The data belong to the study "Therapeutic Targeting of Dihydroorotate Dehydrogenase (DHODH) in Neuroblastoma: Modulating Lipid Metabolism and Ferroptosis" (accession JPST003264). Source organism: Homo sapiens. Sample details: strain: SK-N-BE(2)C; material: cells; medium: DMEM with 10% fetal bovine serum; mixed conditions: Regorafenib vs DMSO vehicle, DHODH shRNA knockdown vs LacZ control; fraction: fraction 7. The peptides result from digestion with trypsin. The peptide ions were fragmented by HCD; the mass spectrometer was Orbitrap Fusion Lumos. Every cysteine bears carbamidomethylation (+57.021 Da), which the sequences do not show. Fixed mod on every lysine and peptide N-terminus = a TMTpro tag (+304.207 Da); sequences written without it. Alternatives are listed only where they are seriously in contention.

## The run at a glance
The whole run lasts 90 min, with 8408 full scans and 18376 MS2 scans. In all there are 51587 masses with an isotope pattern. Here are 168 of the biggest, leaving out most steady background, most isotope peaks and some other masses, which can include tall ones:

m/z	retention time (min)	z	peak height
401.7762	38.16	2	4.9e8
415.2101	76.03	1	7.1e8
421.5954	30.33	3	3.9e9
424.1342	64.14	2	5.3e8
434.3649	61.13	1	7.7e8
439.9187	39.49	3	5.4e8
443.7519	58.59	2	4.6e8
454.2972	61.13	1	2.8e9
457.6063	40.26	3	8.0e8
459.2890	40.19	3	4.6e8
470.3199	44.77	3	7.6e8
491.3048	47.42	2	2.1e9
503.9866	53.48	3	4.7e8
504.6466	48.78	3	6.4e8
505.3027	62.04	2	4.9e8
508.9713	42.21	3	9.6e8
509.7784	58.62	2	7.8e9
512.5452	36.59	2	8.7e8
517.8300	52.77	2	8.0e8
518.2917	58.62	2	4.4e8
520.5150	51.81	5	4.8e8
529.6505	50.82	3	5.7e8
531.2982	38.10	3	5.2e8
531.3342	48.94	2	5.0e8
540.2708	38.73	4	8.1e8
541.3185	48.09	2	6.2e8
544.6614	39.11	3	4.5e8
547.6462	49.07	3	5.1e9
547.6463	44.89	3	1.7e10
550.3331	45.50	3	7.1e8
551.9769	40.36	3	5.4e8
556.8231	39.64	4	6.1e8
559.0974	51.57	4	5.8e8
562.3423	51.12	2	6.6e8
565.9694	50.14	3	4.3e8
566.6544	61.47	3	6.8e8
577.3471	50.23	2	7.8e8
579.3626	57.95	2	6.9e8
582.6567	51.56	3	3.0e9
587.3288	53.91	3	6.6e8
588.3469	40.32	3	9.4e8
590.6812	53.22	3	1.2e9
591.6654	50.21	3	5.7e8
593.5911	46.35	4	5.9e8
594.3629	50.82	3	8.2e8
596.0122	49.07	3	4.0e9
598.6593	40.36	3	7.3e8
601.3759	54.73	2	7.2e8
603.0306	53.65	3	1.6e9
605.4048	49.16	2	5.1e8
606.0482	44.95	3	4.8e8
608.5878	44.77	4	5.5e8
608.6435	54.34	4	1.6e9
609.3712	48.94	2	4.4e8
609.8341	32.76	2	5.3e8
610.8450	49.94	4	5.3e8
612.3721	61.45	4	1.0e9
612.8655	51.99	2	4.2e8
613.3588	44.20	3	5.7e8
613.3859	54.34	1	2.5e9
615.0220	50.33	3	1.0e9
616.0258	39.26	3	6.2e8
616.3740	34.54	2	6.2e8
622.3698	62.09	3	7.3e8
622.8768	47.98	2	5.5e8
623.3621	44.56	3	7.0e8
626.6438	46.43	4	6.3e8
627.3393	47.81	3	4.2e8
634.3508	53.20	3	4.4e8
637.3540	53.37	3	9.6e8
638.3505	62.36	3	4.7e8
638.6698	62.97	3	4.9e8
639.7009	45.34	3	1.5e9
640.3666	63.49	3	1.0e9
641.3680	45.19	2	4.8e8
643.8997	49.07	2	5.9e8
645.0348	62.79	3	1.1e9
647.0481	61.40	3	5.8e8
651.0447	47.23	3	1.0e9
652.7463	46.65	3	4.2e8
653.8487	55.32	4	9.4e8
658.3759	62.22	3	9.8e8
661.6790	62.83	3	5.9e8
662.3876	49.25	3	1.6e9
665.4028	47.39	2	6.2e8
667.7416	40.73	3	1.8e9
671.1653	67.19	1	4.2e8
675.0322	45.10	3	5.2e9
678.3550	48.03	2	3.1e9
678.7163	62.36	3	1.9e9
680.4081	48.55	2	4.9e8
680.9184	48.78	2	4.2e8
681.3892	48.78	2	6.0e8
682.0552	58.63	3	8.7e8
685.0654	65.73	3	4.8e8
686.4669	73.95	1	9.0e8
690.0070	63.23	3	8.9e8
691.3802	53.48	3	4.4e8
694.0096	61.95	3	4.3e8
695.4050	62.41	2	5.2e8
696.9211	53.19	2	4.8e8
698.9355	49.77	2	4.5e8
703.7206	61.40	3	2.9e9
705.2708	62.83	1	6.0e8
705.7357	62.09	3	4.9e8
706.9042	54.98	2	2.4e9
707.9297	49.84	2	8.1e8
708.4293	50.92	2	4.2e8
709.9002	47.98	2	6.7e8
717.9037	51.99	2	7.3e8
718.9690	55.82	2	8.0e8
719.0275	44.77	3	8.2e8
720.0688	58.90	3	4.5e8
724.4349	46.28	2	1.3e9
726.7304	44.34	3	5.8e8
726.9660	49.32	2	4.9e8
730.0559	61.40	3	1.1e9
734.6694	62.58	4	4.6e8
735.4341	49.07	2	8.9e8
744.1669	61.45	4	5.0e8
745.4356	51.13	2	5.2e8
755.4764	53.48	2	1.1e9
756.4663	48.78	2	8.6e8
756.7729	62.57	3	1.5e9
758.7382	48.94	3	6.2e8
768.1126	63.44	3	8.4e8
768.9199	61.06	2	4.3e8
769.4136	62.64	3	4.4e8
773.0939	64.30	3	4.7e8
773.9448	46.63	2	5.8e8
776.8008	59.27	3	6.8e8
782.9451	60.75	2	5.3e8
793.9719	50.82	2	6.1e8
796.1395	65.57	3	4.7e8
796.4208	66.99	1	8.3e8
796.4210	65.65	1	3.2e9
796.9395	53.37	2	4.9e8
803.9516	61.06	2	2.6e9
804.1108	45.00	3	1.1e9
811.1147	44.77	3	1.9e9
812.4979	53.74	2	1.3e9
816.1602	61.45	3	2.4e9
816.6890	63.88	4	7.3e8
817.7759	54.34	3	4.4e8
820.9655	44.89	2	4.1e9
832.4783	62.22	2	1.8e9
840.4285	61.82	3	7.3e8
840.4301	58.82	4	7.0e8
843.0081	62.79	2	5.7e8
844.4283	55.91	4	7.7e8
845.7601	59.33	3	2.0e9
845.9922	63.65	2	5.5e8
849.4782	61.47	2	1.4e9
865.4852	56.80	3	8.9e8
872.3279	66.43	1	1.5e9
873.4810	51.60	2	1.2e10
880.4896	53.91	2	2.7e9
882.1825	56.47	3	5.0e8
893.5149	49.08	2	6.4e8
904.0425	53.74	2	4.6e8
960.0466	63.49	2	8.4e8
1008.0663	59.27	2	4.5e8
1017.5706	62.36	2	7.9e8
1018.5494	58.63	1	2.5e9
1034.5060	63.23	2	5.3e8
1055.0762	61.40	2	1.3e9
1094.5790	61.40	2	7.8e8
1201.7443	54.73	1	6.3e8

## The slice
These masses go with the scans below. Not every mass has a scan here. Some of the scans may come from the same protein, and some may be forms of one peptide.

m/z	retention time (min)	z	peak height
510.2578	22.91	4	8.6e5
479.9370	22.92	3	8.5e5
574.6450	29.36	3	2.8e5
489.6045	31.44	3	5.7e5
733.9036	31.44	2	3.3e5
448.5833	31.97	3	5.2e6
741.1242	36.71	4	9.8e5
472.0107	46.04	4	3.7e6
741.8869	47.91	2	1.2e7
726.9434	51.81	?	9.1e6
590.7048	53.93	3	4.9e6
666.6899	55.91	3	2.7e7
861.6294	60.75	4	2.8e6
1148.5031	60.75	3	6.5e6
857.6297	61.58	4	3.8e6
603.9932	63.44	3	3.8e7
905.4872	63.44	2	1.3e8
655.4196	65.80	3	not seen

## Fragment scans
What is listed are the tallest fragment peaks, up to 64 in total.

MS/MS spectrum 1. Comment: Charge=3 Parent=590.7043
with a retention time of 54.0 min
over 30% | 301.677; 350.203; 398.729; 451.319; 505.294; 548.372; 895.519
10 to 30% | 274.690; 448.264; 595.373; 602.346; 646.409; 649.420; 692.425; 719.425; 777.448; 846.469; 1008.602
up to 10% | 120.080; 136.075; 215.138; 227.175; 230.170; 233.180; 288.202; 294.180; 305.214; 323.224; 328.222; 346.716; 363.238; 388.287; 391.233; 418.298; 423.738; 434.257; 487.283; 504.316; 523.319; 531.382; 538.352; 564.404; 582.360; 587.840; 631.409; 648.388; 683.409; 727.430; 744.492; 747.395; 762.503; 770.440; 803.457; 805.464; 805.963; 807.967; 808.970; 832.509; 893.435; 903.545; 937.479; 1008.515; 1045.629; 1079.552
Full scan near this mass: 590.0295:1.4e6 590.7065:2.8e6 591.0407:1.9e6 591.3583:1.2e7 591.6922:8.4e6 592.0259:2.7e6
Proposed peptides:
1) EAPPPVLLTPK, probability 99%
From: Protein PRRC2A (PRRC2A, P48634)
What each peak is: {"215.138": "internal LT", "227.175": "internal LL", "274.690": "y2++", "294.180": "internal PPV", "305.214": "tag ion", "328.222": "internal LLT", "391.233": "internal PPPV", "434.257": "b1", "451.319": "y1", "487.283": "b2-H2O", "504.316": "internal PPPVL", "505.294": "b2", "548.372": "y2", "602.346": "b3", "631.409": "y3-H2O", "649.420": "y3", "744.492": "y4-H2O", "762.503": "y4", "895.519": "b6", "1008.602": "b7"}

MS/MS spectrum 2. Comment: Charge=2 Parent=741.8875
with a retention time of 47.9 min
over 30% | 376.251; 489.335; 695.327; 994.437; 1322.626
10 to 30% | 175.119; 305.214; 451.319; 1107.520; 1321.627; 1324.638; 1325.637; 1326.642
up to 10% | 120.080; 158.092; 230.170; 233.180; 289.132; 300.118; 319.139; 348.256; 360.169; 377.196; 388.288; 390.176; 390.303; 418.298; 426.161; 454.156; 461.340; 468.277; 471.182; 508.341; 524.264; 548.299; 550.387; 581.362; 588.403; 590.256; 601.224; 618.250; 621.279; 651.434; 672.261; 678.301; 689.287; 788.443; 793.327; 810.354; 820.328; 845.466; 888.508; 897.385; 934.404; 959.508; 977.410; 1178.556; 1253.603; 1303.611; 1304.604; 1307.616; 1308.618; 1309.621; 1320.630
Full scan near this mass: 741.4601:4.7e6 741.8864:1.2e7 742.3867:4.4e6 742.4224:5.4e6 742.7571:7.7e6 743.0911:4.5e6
Proposed peptides:
1) AIPSDGNFAMR, probability 99%
From: Aromatic-L-amino-acid decarboxylase (DDC, P20711)
What each peak is: {"120.080": "F immonium", "158.092": "y1-NH3", "175.119": "y1", "289.132": "y2-NH3", "300.118": "internal PSD", "305.214": "tag ion", "319.139": "internal GNF", "348.256": "a1", "360.169": "y3-NH3", "376.251": "b1", "377.196": "y3", "390.176": "internal GNFA", "461.340": "a2", "471.182": "internal PSDGN", "489.335": "b2", "524.264": "y4", "618.250": "internal PSDGNF", "621.279": "y5-NH3", "678.301": "y6-NH3", "695.327": "y6", "788.443": "b5", "793.327": "y7-NH3", "810.354": "y7", "845.466": "b6", "897.385": "y8", "959.508": "b7", "977.410": "y9-NH3", "994.437": "y9", "1107.520": "y10"}

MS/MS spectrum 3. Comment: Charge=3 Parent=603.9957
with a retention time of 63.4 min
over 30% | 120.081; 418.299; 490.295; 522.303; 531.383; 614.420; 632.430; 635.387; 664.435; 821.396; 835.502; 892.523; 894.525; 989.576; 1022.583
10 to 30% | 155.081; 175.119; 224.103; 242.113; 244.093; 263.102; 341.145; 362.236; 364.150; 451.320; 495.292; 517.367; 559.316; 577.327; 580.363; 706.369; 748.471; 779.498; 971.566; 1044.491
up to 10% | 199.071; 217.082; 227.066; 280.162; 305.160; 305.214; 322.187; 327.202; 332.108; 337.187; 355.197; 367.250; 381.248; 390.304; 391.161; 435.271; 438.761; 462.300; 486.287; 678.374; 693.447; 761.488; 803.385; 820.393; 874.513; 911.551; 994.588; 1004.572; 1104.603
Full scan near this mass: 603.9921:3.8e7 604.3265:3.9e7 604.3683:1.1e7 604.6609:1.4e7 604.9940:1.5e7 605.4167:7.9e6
Proposed peptides:
1) GQSEDPGSLLSLFR, probability 90%
From: Amino acid transporter heavy chain SLC3A2 (SLC3A2, P08195)
What each peak is: {"120.081": "F immonium", "155.081": "internal PG", "175.119": "y1", "199.071": "internal SE-H2O", "217.082": "internal SE", "224.103": "internal PGS-H2O", "242.113": "internal PGS", "305.160": "y2-NH3", "305.214": "tag ion", "322.187": "y2", "332.108": "internal SED", "355.197": "internal PGSL", "362.236": "b1", "435.271": "y3", "462.300": "a2", "486.287": "y9-H2O++", "490.295": "b2", "495.292": "y9++", "522.303": "y4", "559.316": "b3-H2O", "577.327": "b3", "635.387": "y5", "678.374": "a4", "706.369": "b4", "748.471": "y6", "803.385": "b5-H2O", "821.396": "b5", "835.502": "y7", "874.513": "y8-H2O", "892.523": "y8", "971.566": "y9-H2O", "989.576": "y9", "1044.491": "b8-H2O", "1104.603": "y10"}

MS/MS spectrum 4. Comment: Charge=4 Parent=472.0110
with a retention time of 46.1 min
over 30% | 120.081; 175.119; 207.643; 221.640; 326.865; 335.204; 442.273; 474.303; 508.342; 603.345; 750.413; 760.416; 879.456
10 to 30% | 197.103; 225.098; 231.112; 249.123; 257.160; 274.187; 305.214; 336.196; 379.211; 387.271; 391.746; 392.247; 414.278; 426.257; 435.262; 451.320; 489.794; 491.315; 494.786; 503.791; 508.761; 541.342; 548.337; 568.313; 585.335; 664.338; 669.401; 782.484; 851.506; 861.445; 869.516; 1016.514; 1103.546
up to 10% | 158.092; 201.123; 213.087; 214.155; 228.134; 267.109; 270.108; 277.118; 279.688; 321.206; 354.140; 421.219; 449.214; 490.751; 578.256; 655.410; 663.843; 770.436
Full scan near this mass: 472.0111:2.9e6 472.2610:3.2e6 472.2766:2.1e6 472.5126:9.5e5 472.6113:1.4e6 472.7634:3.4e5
Proposed peptides:
1) HVQLSHEFESLVR, probability 99%
From: Aromatic-L-amino-acid decarboxylase (DDC, P20711)
What each peak is: {"120.081": "F immonium", "158.092": "y1-NH3", "175.119": "y1", "197.103": "internal SH-CO", "201.123": "internal LS", "221.640": "b1++", "225.098": "internal SH", "228.134": "internal VQ", "249.123": "internal EF-CO", "257.160": "y2-NH3", "267.109": "internal HE", "274.187": "y2", "277.118": "internal EF", "305.214": "tag ion", "335.204": "b3++", "336.196": "b6+++", "354.140": "internal SHE", "379.211": "b7+++", "387.271": "y3", "391.746": "b4++", "414.278": "a1", "426.257": "b5-H2O++", "435.262": "b5++", "442.273": "b1", "474.303": "y4", "494.786": "b6-H2O++", "503.791": "b6++", "508.761": "y8++", "541.342": "b2", "568.313": "b7++", "585.335": "y5-H2O", "603.345": "y5", "663.843": "y11-H2O++", "664.338": "y11-NH3++", "669.401": "b3", "750.413": "y6", "782.484": "b4", "851.506": "b5-H2O", "861.445": "y7-H2O", "869.516": "b5", "879.456": "y7", "1016.514": "y8", "1103.546": "y9"}

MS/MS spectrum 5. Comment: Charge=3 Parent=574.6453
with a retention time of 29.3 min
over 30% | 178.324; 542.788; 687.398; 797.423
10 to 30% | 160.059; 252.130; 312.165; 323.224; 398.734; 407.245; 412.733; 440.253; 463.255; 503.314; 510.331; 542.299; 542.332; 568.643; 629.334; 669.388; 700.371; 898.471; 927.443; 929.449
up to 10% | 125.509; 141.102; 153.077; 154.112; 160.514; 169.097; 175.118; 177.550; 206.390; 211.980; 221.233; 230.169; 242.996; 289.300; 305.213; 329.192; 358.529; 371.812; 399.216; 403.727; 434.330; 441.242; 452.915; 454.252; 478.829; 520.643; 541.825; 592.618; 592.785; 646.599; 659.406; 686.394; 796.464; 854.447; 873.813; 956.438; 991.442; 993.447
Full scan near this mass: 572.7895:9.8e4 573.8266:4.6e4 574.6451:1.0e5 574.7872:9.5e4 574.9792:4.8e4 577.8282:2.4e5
Proposed peptides:
1) PTPSHTPAGAATPGR, probability 99%
From: Splicing factor 3B subunit 1 (SF3B1, O75533)
What each peak is: {"141.102": "internal PA-CO", "169.097": "internal PA", "175.118": "y1", "305.213": "tag ion", "312.165": "y3-NH3", "329.192": "y3", "399.216": "y9++", "403.727": "b5-H2O++", "412.733": "b5++", "454.252": "b6-H2O++", "463.255": "b6++", "503.314": "b2", "568.643": "prec-H2O+++", "629.334": "y7", "659.406": "a4", "669.388": "b4-H2O", "687.398": "b4", "700.371": "y8", "797.423": "y9", "898.471": "y10"}

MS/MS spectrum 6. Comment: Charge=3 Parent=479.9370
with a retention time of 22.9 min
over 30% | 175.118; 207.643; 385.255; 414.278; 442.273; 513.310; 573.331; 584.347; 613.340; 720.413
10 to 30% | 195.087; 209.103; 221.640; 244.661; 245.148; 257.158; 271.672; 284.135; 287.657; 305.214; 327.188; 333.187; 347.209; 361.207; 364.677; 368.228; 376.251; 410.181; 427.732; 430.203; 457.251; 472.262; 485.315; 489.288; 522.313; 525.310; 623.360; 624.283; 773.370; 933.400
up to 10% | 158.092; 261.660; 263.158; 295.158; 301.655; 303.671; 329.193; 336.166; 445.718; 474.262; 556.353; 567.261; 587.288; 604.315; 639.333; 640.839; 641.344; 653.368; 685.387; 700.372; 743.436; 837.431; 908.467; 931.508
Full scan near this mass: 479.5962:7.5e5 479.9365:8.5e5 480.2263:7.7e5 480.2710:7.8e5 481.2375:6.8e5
Proposed peptides:
1) AHAHLDTGRR, probability 99%
From: Neutral alpha-glucosidase AB (GANAB, Q14697)
What each peak is: {"158.092": "y1-NH3", "175.118": "y1", "245.148": "y4++", "257.158": "b2++", "305.214": "tag ion", "361.207": "b4++", "376.251": "b1", "427.732": "y7++", "430.203": "internal DTGR", "472.262": "y4-NH3", "474.262": "prec-NH3+++", "485.315": "a2", "489.288": "y4", "513.310": "b2", "556.353": "a3", "584.347": "b3", "587.288": "y5-NH3", "604.315": "y5", "700.372": "y6-NH3", "837.431": "y7-NH3", "908.467": "y8-NH3", "931.508": "b6-H2O"}

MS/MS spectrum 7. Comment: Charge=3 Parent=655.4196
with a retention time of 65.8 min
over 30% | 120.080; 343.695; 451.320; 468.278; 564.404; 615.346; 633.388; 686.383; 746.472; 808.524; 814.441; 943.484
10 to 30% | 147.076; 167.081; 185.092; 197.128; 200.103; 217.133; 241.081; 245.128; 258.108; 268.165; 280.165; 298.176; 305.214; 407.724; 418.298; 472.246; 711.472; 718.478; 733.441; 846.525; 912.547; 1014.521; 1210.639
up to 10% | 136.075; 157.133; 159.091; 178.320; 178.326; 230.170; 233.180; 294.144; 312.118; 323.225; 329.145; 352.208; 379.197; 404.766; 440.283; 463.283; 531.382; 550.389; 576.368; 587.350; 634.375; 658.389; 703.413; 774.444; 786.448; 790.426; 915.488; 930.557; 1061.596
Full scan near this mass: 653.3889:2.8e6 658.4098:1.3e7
Proposed peptides:
1) SALGIPSLLPFLK, probability 99%
From: Splicing factor 3B subunit 1 (SF3B1, O75533)
What each peak is: {"120.080": "F immonium", "268.165": "internal GIP", "280.165": "internal IPS-H2O", "298.176": "internal IPS", "305.214": "tag ion", "404.766": "y4++", "451.320": "y1", "463.283": "b2", "564.404": "y2", "576.368": "b3", "633.388": "b4", "711.472": "y3", "718.478": "a5", "746.472": "b5", "808.524": "y4", "912.547": "b7-H2O", "930.557": "b7"}

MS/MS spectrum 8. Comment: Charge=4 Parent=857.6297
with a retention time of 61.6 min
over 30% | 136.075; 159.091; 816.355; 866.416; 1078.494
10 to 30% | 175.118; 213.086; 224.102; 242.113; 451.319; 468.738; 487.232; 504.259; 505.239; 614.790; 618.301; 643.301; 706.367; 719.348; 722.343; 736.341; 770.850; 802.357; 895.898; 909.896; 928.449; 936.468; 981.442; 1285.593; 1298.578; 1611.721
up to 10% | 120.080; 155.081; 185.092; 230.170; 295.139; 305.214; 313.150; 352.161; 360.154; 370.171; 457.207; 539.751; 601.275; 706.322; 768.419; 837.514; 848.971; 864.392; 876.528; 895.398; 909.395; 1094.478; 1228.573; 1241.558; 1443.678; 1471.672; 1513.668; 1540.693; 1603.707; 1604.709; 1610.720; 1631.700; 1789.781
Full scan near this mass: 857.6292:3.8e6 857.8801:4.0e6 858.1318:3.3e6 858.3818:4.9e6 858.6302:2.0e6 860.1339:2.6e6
Proposed peptides:
1) TRDGSDYEGWCWPGSAGYPDFTNPTMR, probability 99%
From: Neutral alpha-glucosidase AB (GANAB, Q14697)
What each peak is: {"120.080": "F immonium", "136.075": "Y immonium", "155.081": "internal PG", "159.091": "W immonium", "175.118": "y1", "185.092": "internal PD-CO", "213.086": "internal PD", "224.102": "internal PGS-H2O", "242.113": "internal PGS", "295.139": "internal TNP-H2O", "305.214": "tag ion", "313.150": "internal TNP", "360.154": "internal PDF", "370.171": "internal PGSAG", "468.738": "b6++", "487.232": "y4-NH3", "504.259": "y4", "539.751": "y9++", "601.275": "y5-NH3", "614.790": "b8++", "618.301": "y5", "643.301": "b9++", "719.348": "y6", "736.341": "b10++", "816.355": "b11++", "866.416": "y7", "909.395": "b12++", "909.896": "b12++ 13C", "936.468": "b6", "981.442": "y8", "1078.494": "y9", "1228.573": "b8", "1241.558": "y10", "1285.593": "b9", "1298.578": "y11", "1443.678": "a10", "1471.672": "b10", "1513.668": "y14", "1603.707": "a11", "1604.709": "a11 13C", "1610.720": "y15", "1611.721": "y15 13C", "1631.700": "b11"}

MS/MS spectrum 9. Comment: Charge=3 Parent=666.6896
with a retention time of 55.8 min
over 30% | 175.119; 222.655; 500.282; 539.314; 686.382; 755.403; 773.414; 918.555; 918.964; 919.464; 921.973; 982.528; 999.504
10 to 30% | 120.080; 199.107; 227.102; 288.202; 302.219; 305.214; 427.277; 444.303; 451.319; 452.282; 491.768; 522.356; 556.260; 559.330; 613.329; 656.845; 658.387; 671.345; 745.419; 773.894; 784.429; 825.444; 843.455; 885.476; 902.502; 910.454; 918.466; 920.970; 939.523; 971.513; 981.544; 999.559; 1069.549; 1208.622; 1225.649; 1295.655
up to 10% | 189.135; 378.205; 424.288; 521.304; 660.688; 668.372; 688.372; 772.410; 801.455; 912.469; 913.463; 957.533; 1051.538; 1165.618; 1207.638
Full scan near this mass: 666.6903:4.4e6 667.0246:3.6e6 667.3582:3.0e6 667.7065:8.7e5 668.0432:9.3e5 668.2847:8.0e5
Proposed peptides:
1) FSFSPEPTLEDIRR, probability 99%
From: dCTP pyrophosphatase 1 (DCTPP1, Q9H773)
What each peak is: {"120.080": "F immonium", "175.119": "y1", "199.107": "internal PT", "222.655": "y3++", "227.102": "internal PE", "305.214": "tag ion", "424.288": "a1", "427.277": "y3-NH3", "444.303": "y3", "452.282": "b1", "491.768": "y8-NH3++", "500.282": "y8++", "521.304": "b2-H2O", "539.314": "b2", "556.260": "internal PTLED", "559.330": "y4", "613.329": "y10++", "656.845": "y11++", "658.387": "a3", "660.688": "prec-H2O+++", "668.372": "b3-H2O", "671.345": "y5-NH3", "686.382": "b3", "688.372": "y5", "745.419": "a4", "755.403": "b4-H2O", "773.414": "b4", "773.894": "y13++", "784.429": "y6-NH3", "801.455": "y6", "885.476": "y7-NH3", "902.502": "y7", "912.469": "b13++", "971.513": "a6", "981.544": "y8-H2O", "982.528": "y8-NH3", "999.504": "b6", "999.559": "y8", "1207.638": "y10-H2O", "1208.622": "y10-NH3", "1225.649": "y10", "1295.655": "y11-NH3"}

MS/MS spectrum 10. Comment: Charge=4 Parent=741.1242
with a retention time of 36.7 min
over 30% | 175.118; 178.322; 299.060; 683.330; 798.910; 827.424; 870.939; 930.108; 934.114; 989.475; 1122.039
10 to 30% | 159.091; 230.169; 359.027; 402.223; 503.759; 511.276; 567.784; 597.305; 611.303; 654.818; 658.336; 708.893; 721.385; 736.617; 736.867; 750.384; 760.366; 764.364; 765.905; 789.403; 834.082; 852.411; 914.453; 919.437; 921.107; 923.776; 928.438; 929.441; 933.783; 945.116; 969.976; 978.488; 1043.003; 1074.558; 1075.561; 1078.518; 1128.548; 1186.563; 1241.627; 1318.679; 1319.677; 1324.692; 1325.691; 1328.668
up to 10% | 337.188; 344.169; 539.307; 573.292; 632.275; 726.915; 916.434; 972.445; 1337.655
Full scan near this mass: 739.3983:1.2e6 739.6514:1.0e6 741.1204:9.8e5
Proposed peptides:
1) ERESAEQSSGPGPSLRPQNSTTWR, probability 99%
From: Protein PRRC2A (PRRC2A, P48634)
What each peak is: {"159.091": "W immonium", "175.118": "y1", "344.169": "y2-NH3", "503.759": "b6++", "567.784": "b7++", "573.292": "y9++", "611.303": "b8++", "654.818": "b9++", "658.336": "b16+++", "683.330": "b10++", "736.617": "prec-H2O++++", "736.867": "prec-NH3++++", "750.384": "y13++", "760.366": "b12++", "764.364": "y6", "789.403": "b4-NH3", "798.910": "y14++", "827.424": "y15++", "834.082": "b21+++", "852.411": "b14++", "870.939": "y16++", "914.453": "y17++", "969.976": "y18-NH3++", "972.445": "y8-NH3", "978.488": "y18++", "989.475": "y8", "1043.003": "y19++", "1078.518": "y20++", "1122.039": "y21++", "1128.548": "y9-NH3", "1186.563": "y22++", "1241.627": "y10-NH3", "1328.668": "y11-NH3"}

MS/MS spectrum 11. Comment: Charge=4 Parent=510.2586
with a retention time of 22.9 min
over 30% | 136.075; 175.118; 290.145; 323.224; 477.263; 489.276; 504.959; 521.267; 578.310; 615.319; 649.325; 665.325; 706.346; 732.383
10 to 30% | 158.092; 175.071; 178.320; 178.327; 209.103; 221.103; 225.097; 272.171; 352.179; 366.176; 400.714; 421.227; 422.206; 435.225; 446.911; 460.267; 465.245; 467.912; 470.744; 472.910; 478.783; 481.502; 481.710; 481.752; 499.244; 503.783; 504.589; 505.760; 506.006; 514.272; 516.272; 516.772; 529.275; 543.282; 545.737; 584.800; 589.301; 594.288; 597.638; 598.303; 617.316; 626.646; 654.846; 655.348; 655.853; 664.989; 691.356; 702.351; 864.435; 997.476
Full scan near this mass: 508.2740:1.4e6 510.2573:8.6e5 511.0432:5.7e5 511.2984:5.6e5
Proposed peptides:
1) GDTPGHATPGHGGATSSAR, probability 90%
From: Splicing factor 3B subunit 1 (SF3B1, O75533)
What each peak is: {"158.092": "y1-NH3", "175.118": "y1", "422.206": "y9++", "435.225": "b6++", "470.744": "b7++", "477.263": "b2", "499.244": "y11++", "521.267": "y5", "578.310": "b3", "589.301": "b10-H2O++", "598.303": "b10++", "649.325": "y7", "706.346": "y8", "732.383": "b5", "997.476": "y11"}

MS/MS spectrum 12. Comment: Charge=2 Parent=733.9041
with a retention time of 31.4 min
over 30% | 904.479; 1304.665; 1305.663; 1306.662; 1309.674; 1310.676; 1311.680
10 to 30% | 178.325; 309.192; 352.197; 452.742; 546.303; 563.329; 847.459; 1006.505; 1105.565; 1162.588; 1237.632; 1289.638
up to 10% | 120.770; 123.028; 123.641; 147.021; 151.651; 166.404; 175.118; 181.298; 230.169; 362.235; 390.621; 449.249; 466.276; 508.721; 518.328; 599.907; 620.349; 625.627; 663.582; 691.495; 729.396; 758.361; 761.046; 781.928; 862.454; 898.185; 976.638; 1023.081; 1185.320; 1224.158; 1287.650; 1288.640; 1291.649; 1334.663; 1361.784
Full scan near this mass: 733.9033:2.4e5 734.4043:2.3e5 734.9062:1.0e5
Proposed peptides:
1) GVGSGGQGPPPPR, probability 99%
From: Protein PRRC2A (PRRC2A, P48634)
What each peak is: {"175.118": "y1", "352.197": "y3-NH3", "362.235": "b1", "449.249": "y4-NH3", "466.276": "y4", "518.328": "b3", "546.303": "y5-NH3", "563.329": "y5", "620.349": "y6", "847.459": "b7", "862.454": "y9", "904.479": "b8", "1006.505": "y11", "1105.565": "y12"}

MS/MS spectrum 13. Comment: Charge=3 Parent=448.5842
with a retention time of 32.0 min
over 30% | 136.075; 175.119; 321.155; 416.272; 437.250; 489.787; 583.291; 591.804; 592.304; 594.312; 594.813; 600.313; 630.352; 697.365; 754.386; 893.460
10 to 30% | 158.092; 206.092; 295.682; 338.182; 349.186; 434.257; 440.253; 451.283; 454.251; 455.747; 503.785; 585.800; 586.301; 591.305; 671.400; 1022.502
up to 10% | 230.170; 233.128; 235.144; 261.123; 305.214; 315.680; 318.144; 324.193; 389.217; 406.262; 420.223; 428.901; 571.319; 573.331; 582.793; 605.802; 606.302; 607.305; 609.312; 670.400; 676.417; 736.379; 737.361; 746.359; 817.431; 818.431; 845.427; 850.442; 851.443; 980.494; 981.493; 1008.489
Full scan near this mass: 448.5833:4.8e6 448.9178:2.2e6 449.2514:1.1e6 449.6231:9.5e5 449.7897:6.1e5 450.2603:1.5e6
Proposed peptides:
1) ERGPYVYR, probability 99%
From: Scavenger receptor class B member 1 (SCARB1, Q8WTV0)
What each peak is: {"136.075": "Y immonium", "158.092": "y1-NH3", "175.119": "y1", "233.128": "y5+++", "261.123": "internal PY", "295.682": "b2++", "305.214": "tag ion", "315.680": "b3-NH3++", "318.144": "internal GPY", "321.155": "y2-NH3", "324.193": "b3++", "338.182": "y2", "349.186": "y5++", "406.262": "a1", "420.223": "y3-NH3", "434.257": "b1", "437.250": "y3", "454.251": "b5++", "455.747": "y7++", "503.785": "b6++", "573.331": "b2-NH3", "583.291": "y4-NH3", "600.313": "y4", "630.352": "b3-NH3", "697.365": "y5", "737.361": "y6-NH3", "754.386": "y6", "893.460": "y7-NH3"}

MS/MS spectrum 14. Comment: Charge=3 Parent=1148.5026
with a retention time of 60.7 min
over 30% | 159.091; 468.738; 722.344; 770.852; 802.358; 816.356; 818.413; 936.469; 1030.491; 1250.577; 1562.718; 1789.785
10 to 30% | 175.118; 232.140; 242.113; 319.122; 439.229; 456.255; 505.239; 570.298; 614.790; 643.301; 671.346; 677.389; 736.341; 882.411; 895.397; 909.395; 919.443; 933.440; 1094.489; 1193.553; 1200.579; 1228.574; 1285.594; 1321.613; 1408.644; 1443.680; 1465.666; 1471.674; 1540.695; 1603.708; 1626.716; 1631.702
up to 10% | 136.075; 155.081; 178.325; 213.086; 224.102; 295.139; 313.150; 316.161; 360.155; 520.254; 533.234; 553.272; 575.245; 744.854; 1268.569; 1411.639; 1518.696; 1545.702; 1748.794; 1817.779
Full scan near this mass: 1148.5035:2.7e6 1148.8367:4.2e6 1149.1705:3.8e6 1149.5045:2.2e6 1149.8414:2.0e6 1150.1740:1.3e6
Against scan 8, the neutral mass is about 16.00 Da heavier. Shared peaks include scan 8's b9, b9++, b10, b10++, b11, b11++, b12++ and y1. Moved by the same mass: that scan's y4 to 520.254, y7 to 882.411, y9 to 1094.489, y15 to 1626.716.
Proposed peptides:
1) TRDGSDYEGWCWPGSAGYPDFTNPTM(ox)R, probability 90%
From: Neutral alpha-glucosidase AB (GANAB, Q14697)
What each peak is: {"136.075": "Y immonium", "159.091": "W immonium", "175.118": "y1", "224.102": "internal PGS-H2O", "242.113": "internal PGS", "295.139": "internal TNP-H2O", "313.150": "internal TNP", "360.155": "internal PDF", "456.255": "y4-CH4SO", "468.738": "b6++", "520.254": "y4", "533.234": "internal PGSAGY", "570.298": "y5-CH4SO", "575.245": "internal PDFTN", "614.790": "b8++", "643.301": "b9++", "671.346": "y6-CH4SO", "677.389": "b3", "736.341": "b10++", "816.356": "b11++", "818.413": "y7-CH4SO", "882.411": "y7", "909.395": "b12++", "919.443": "b6-NH3", "933.440": "y8-CH4SO", "936.469": "b6", "1030.491": "y9-CH4SO", "1094.489": "y9", "1193.553": "y10-CH4SO", "1200.579": "a8", "1228.574": "b8", "1250.577": "y11-CH4SO", "1268.569": "b9-NH3", "1285.594": "b9", "1321.613": "y12-CH4SO", "1408.644": "y13-CH4SO", "1443.680": "a10", "1465.666": "y14-CH4SO", "1471.674": "b10", "1562.718": "y15-CH4SO", "1603.708": "a11", "1626.716": "y15", "1631.702": "b11", "1748.794": "y16-CH4SO", "1789.785": "a12", "1817.779": "b12"}

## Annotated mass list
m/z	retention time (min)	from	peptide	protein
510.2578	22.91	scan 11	GDTPGHATPGHGGATSSAR	SF3B1
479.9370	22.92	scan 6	AHAHLDTGRR	GANAB
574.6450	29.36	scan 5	PTPSHTPAGAATPGR	SF3B1
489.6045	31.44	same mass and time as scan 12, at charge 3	GVGSGGQGPPPPR	PRRC2A
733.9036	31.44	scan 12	GVGSGGQGPPPPR	PRRC2A
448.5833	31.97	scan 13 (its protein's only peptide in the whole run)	ERGPYVYR	SCARB1 (rests on one peptide)
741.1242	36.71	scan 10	ERESAEQSSGPGPSLRPQNSTTWR	PRRC2A
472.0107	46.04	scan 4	HVQLSHEFESLVR	DDC
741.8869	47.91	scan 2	AIPSDGNFAMR	DDC
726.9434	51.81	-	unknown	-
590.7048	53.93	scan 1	EAPPPVLLTPK	PRRC2A
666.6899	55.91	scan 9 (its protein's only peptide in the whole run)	FSFSPEPTLEDIRR	DCTPP1 (rests on one peptide)
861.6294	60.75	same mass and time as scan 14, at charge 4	TRDGSDYEGWCWPGSAGYPDFTNPTM(ox)R	GANAB
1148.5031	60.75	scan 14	TRDGSDYEGWCWPGSAGYPDFTNPTM(ox)R	GANAB
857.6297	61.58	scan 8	TRDGSDYEGWCWPGSAGYPDFTNPTMR	GANAB
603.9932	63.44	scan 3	GQSEDPGSLLSLFR	SLC3A2
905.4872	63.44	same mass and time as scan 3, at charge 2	GQSEDPGSLLSLFR	SLC3A2
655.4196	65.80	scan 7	SALGIPSLLPFLK	SF3B1

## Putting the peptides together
- Scans 1, 10 and 12: 3 peptides of Protein PRRC2A (PRRC2A, P48634). These scans cover residues 185-208, 905-917 and 1339-1349 of its 2157 residues.
- Scans 2 and 4: 2 peptides of Aromatic-L-amino-acid decarboxylase (DDC, P20711). These scans cover residues 208-218 and 381-393 of its 480 residues.
- Scans 5, 7 and 11: 3 peptides of Splicing factor 3B subunit 1 (SF3B1, O75533). These scans cover residues 256-289 and 637-649 of its 1304 residues.
- Scans 6, 8 and 14: 2 peptides of Neutral alpha-glucosidase AB (GANAB, Q14697). These scans cover residues 492-518 and 675-684 of its 944 residues.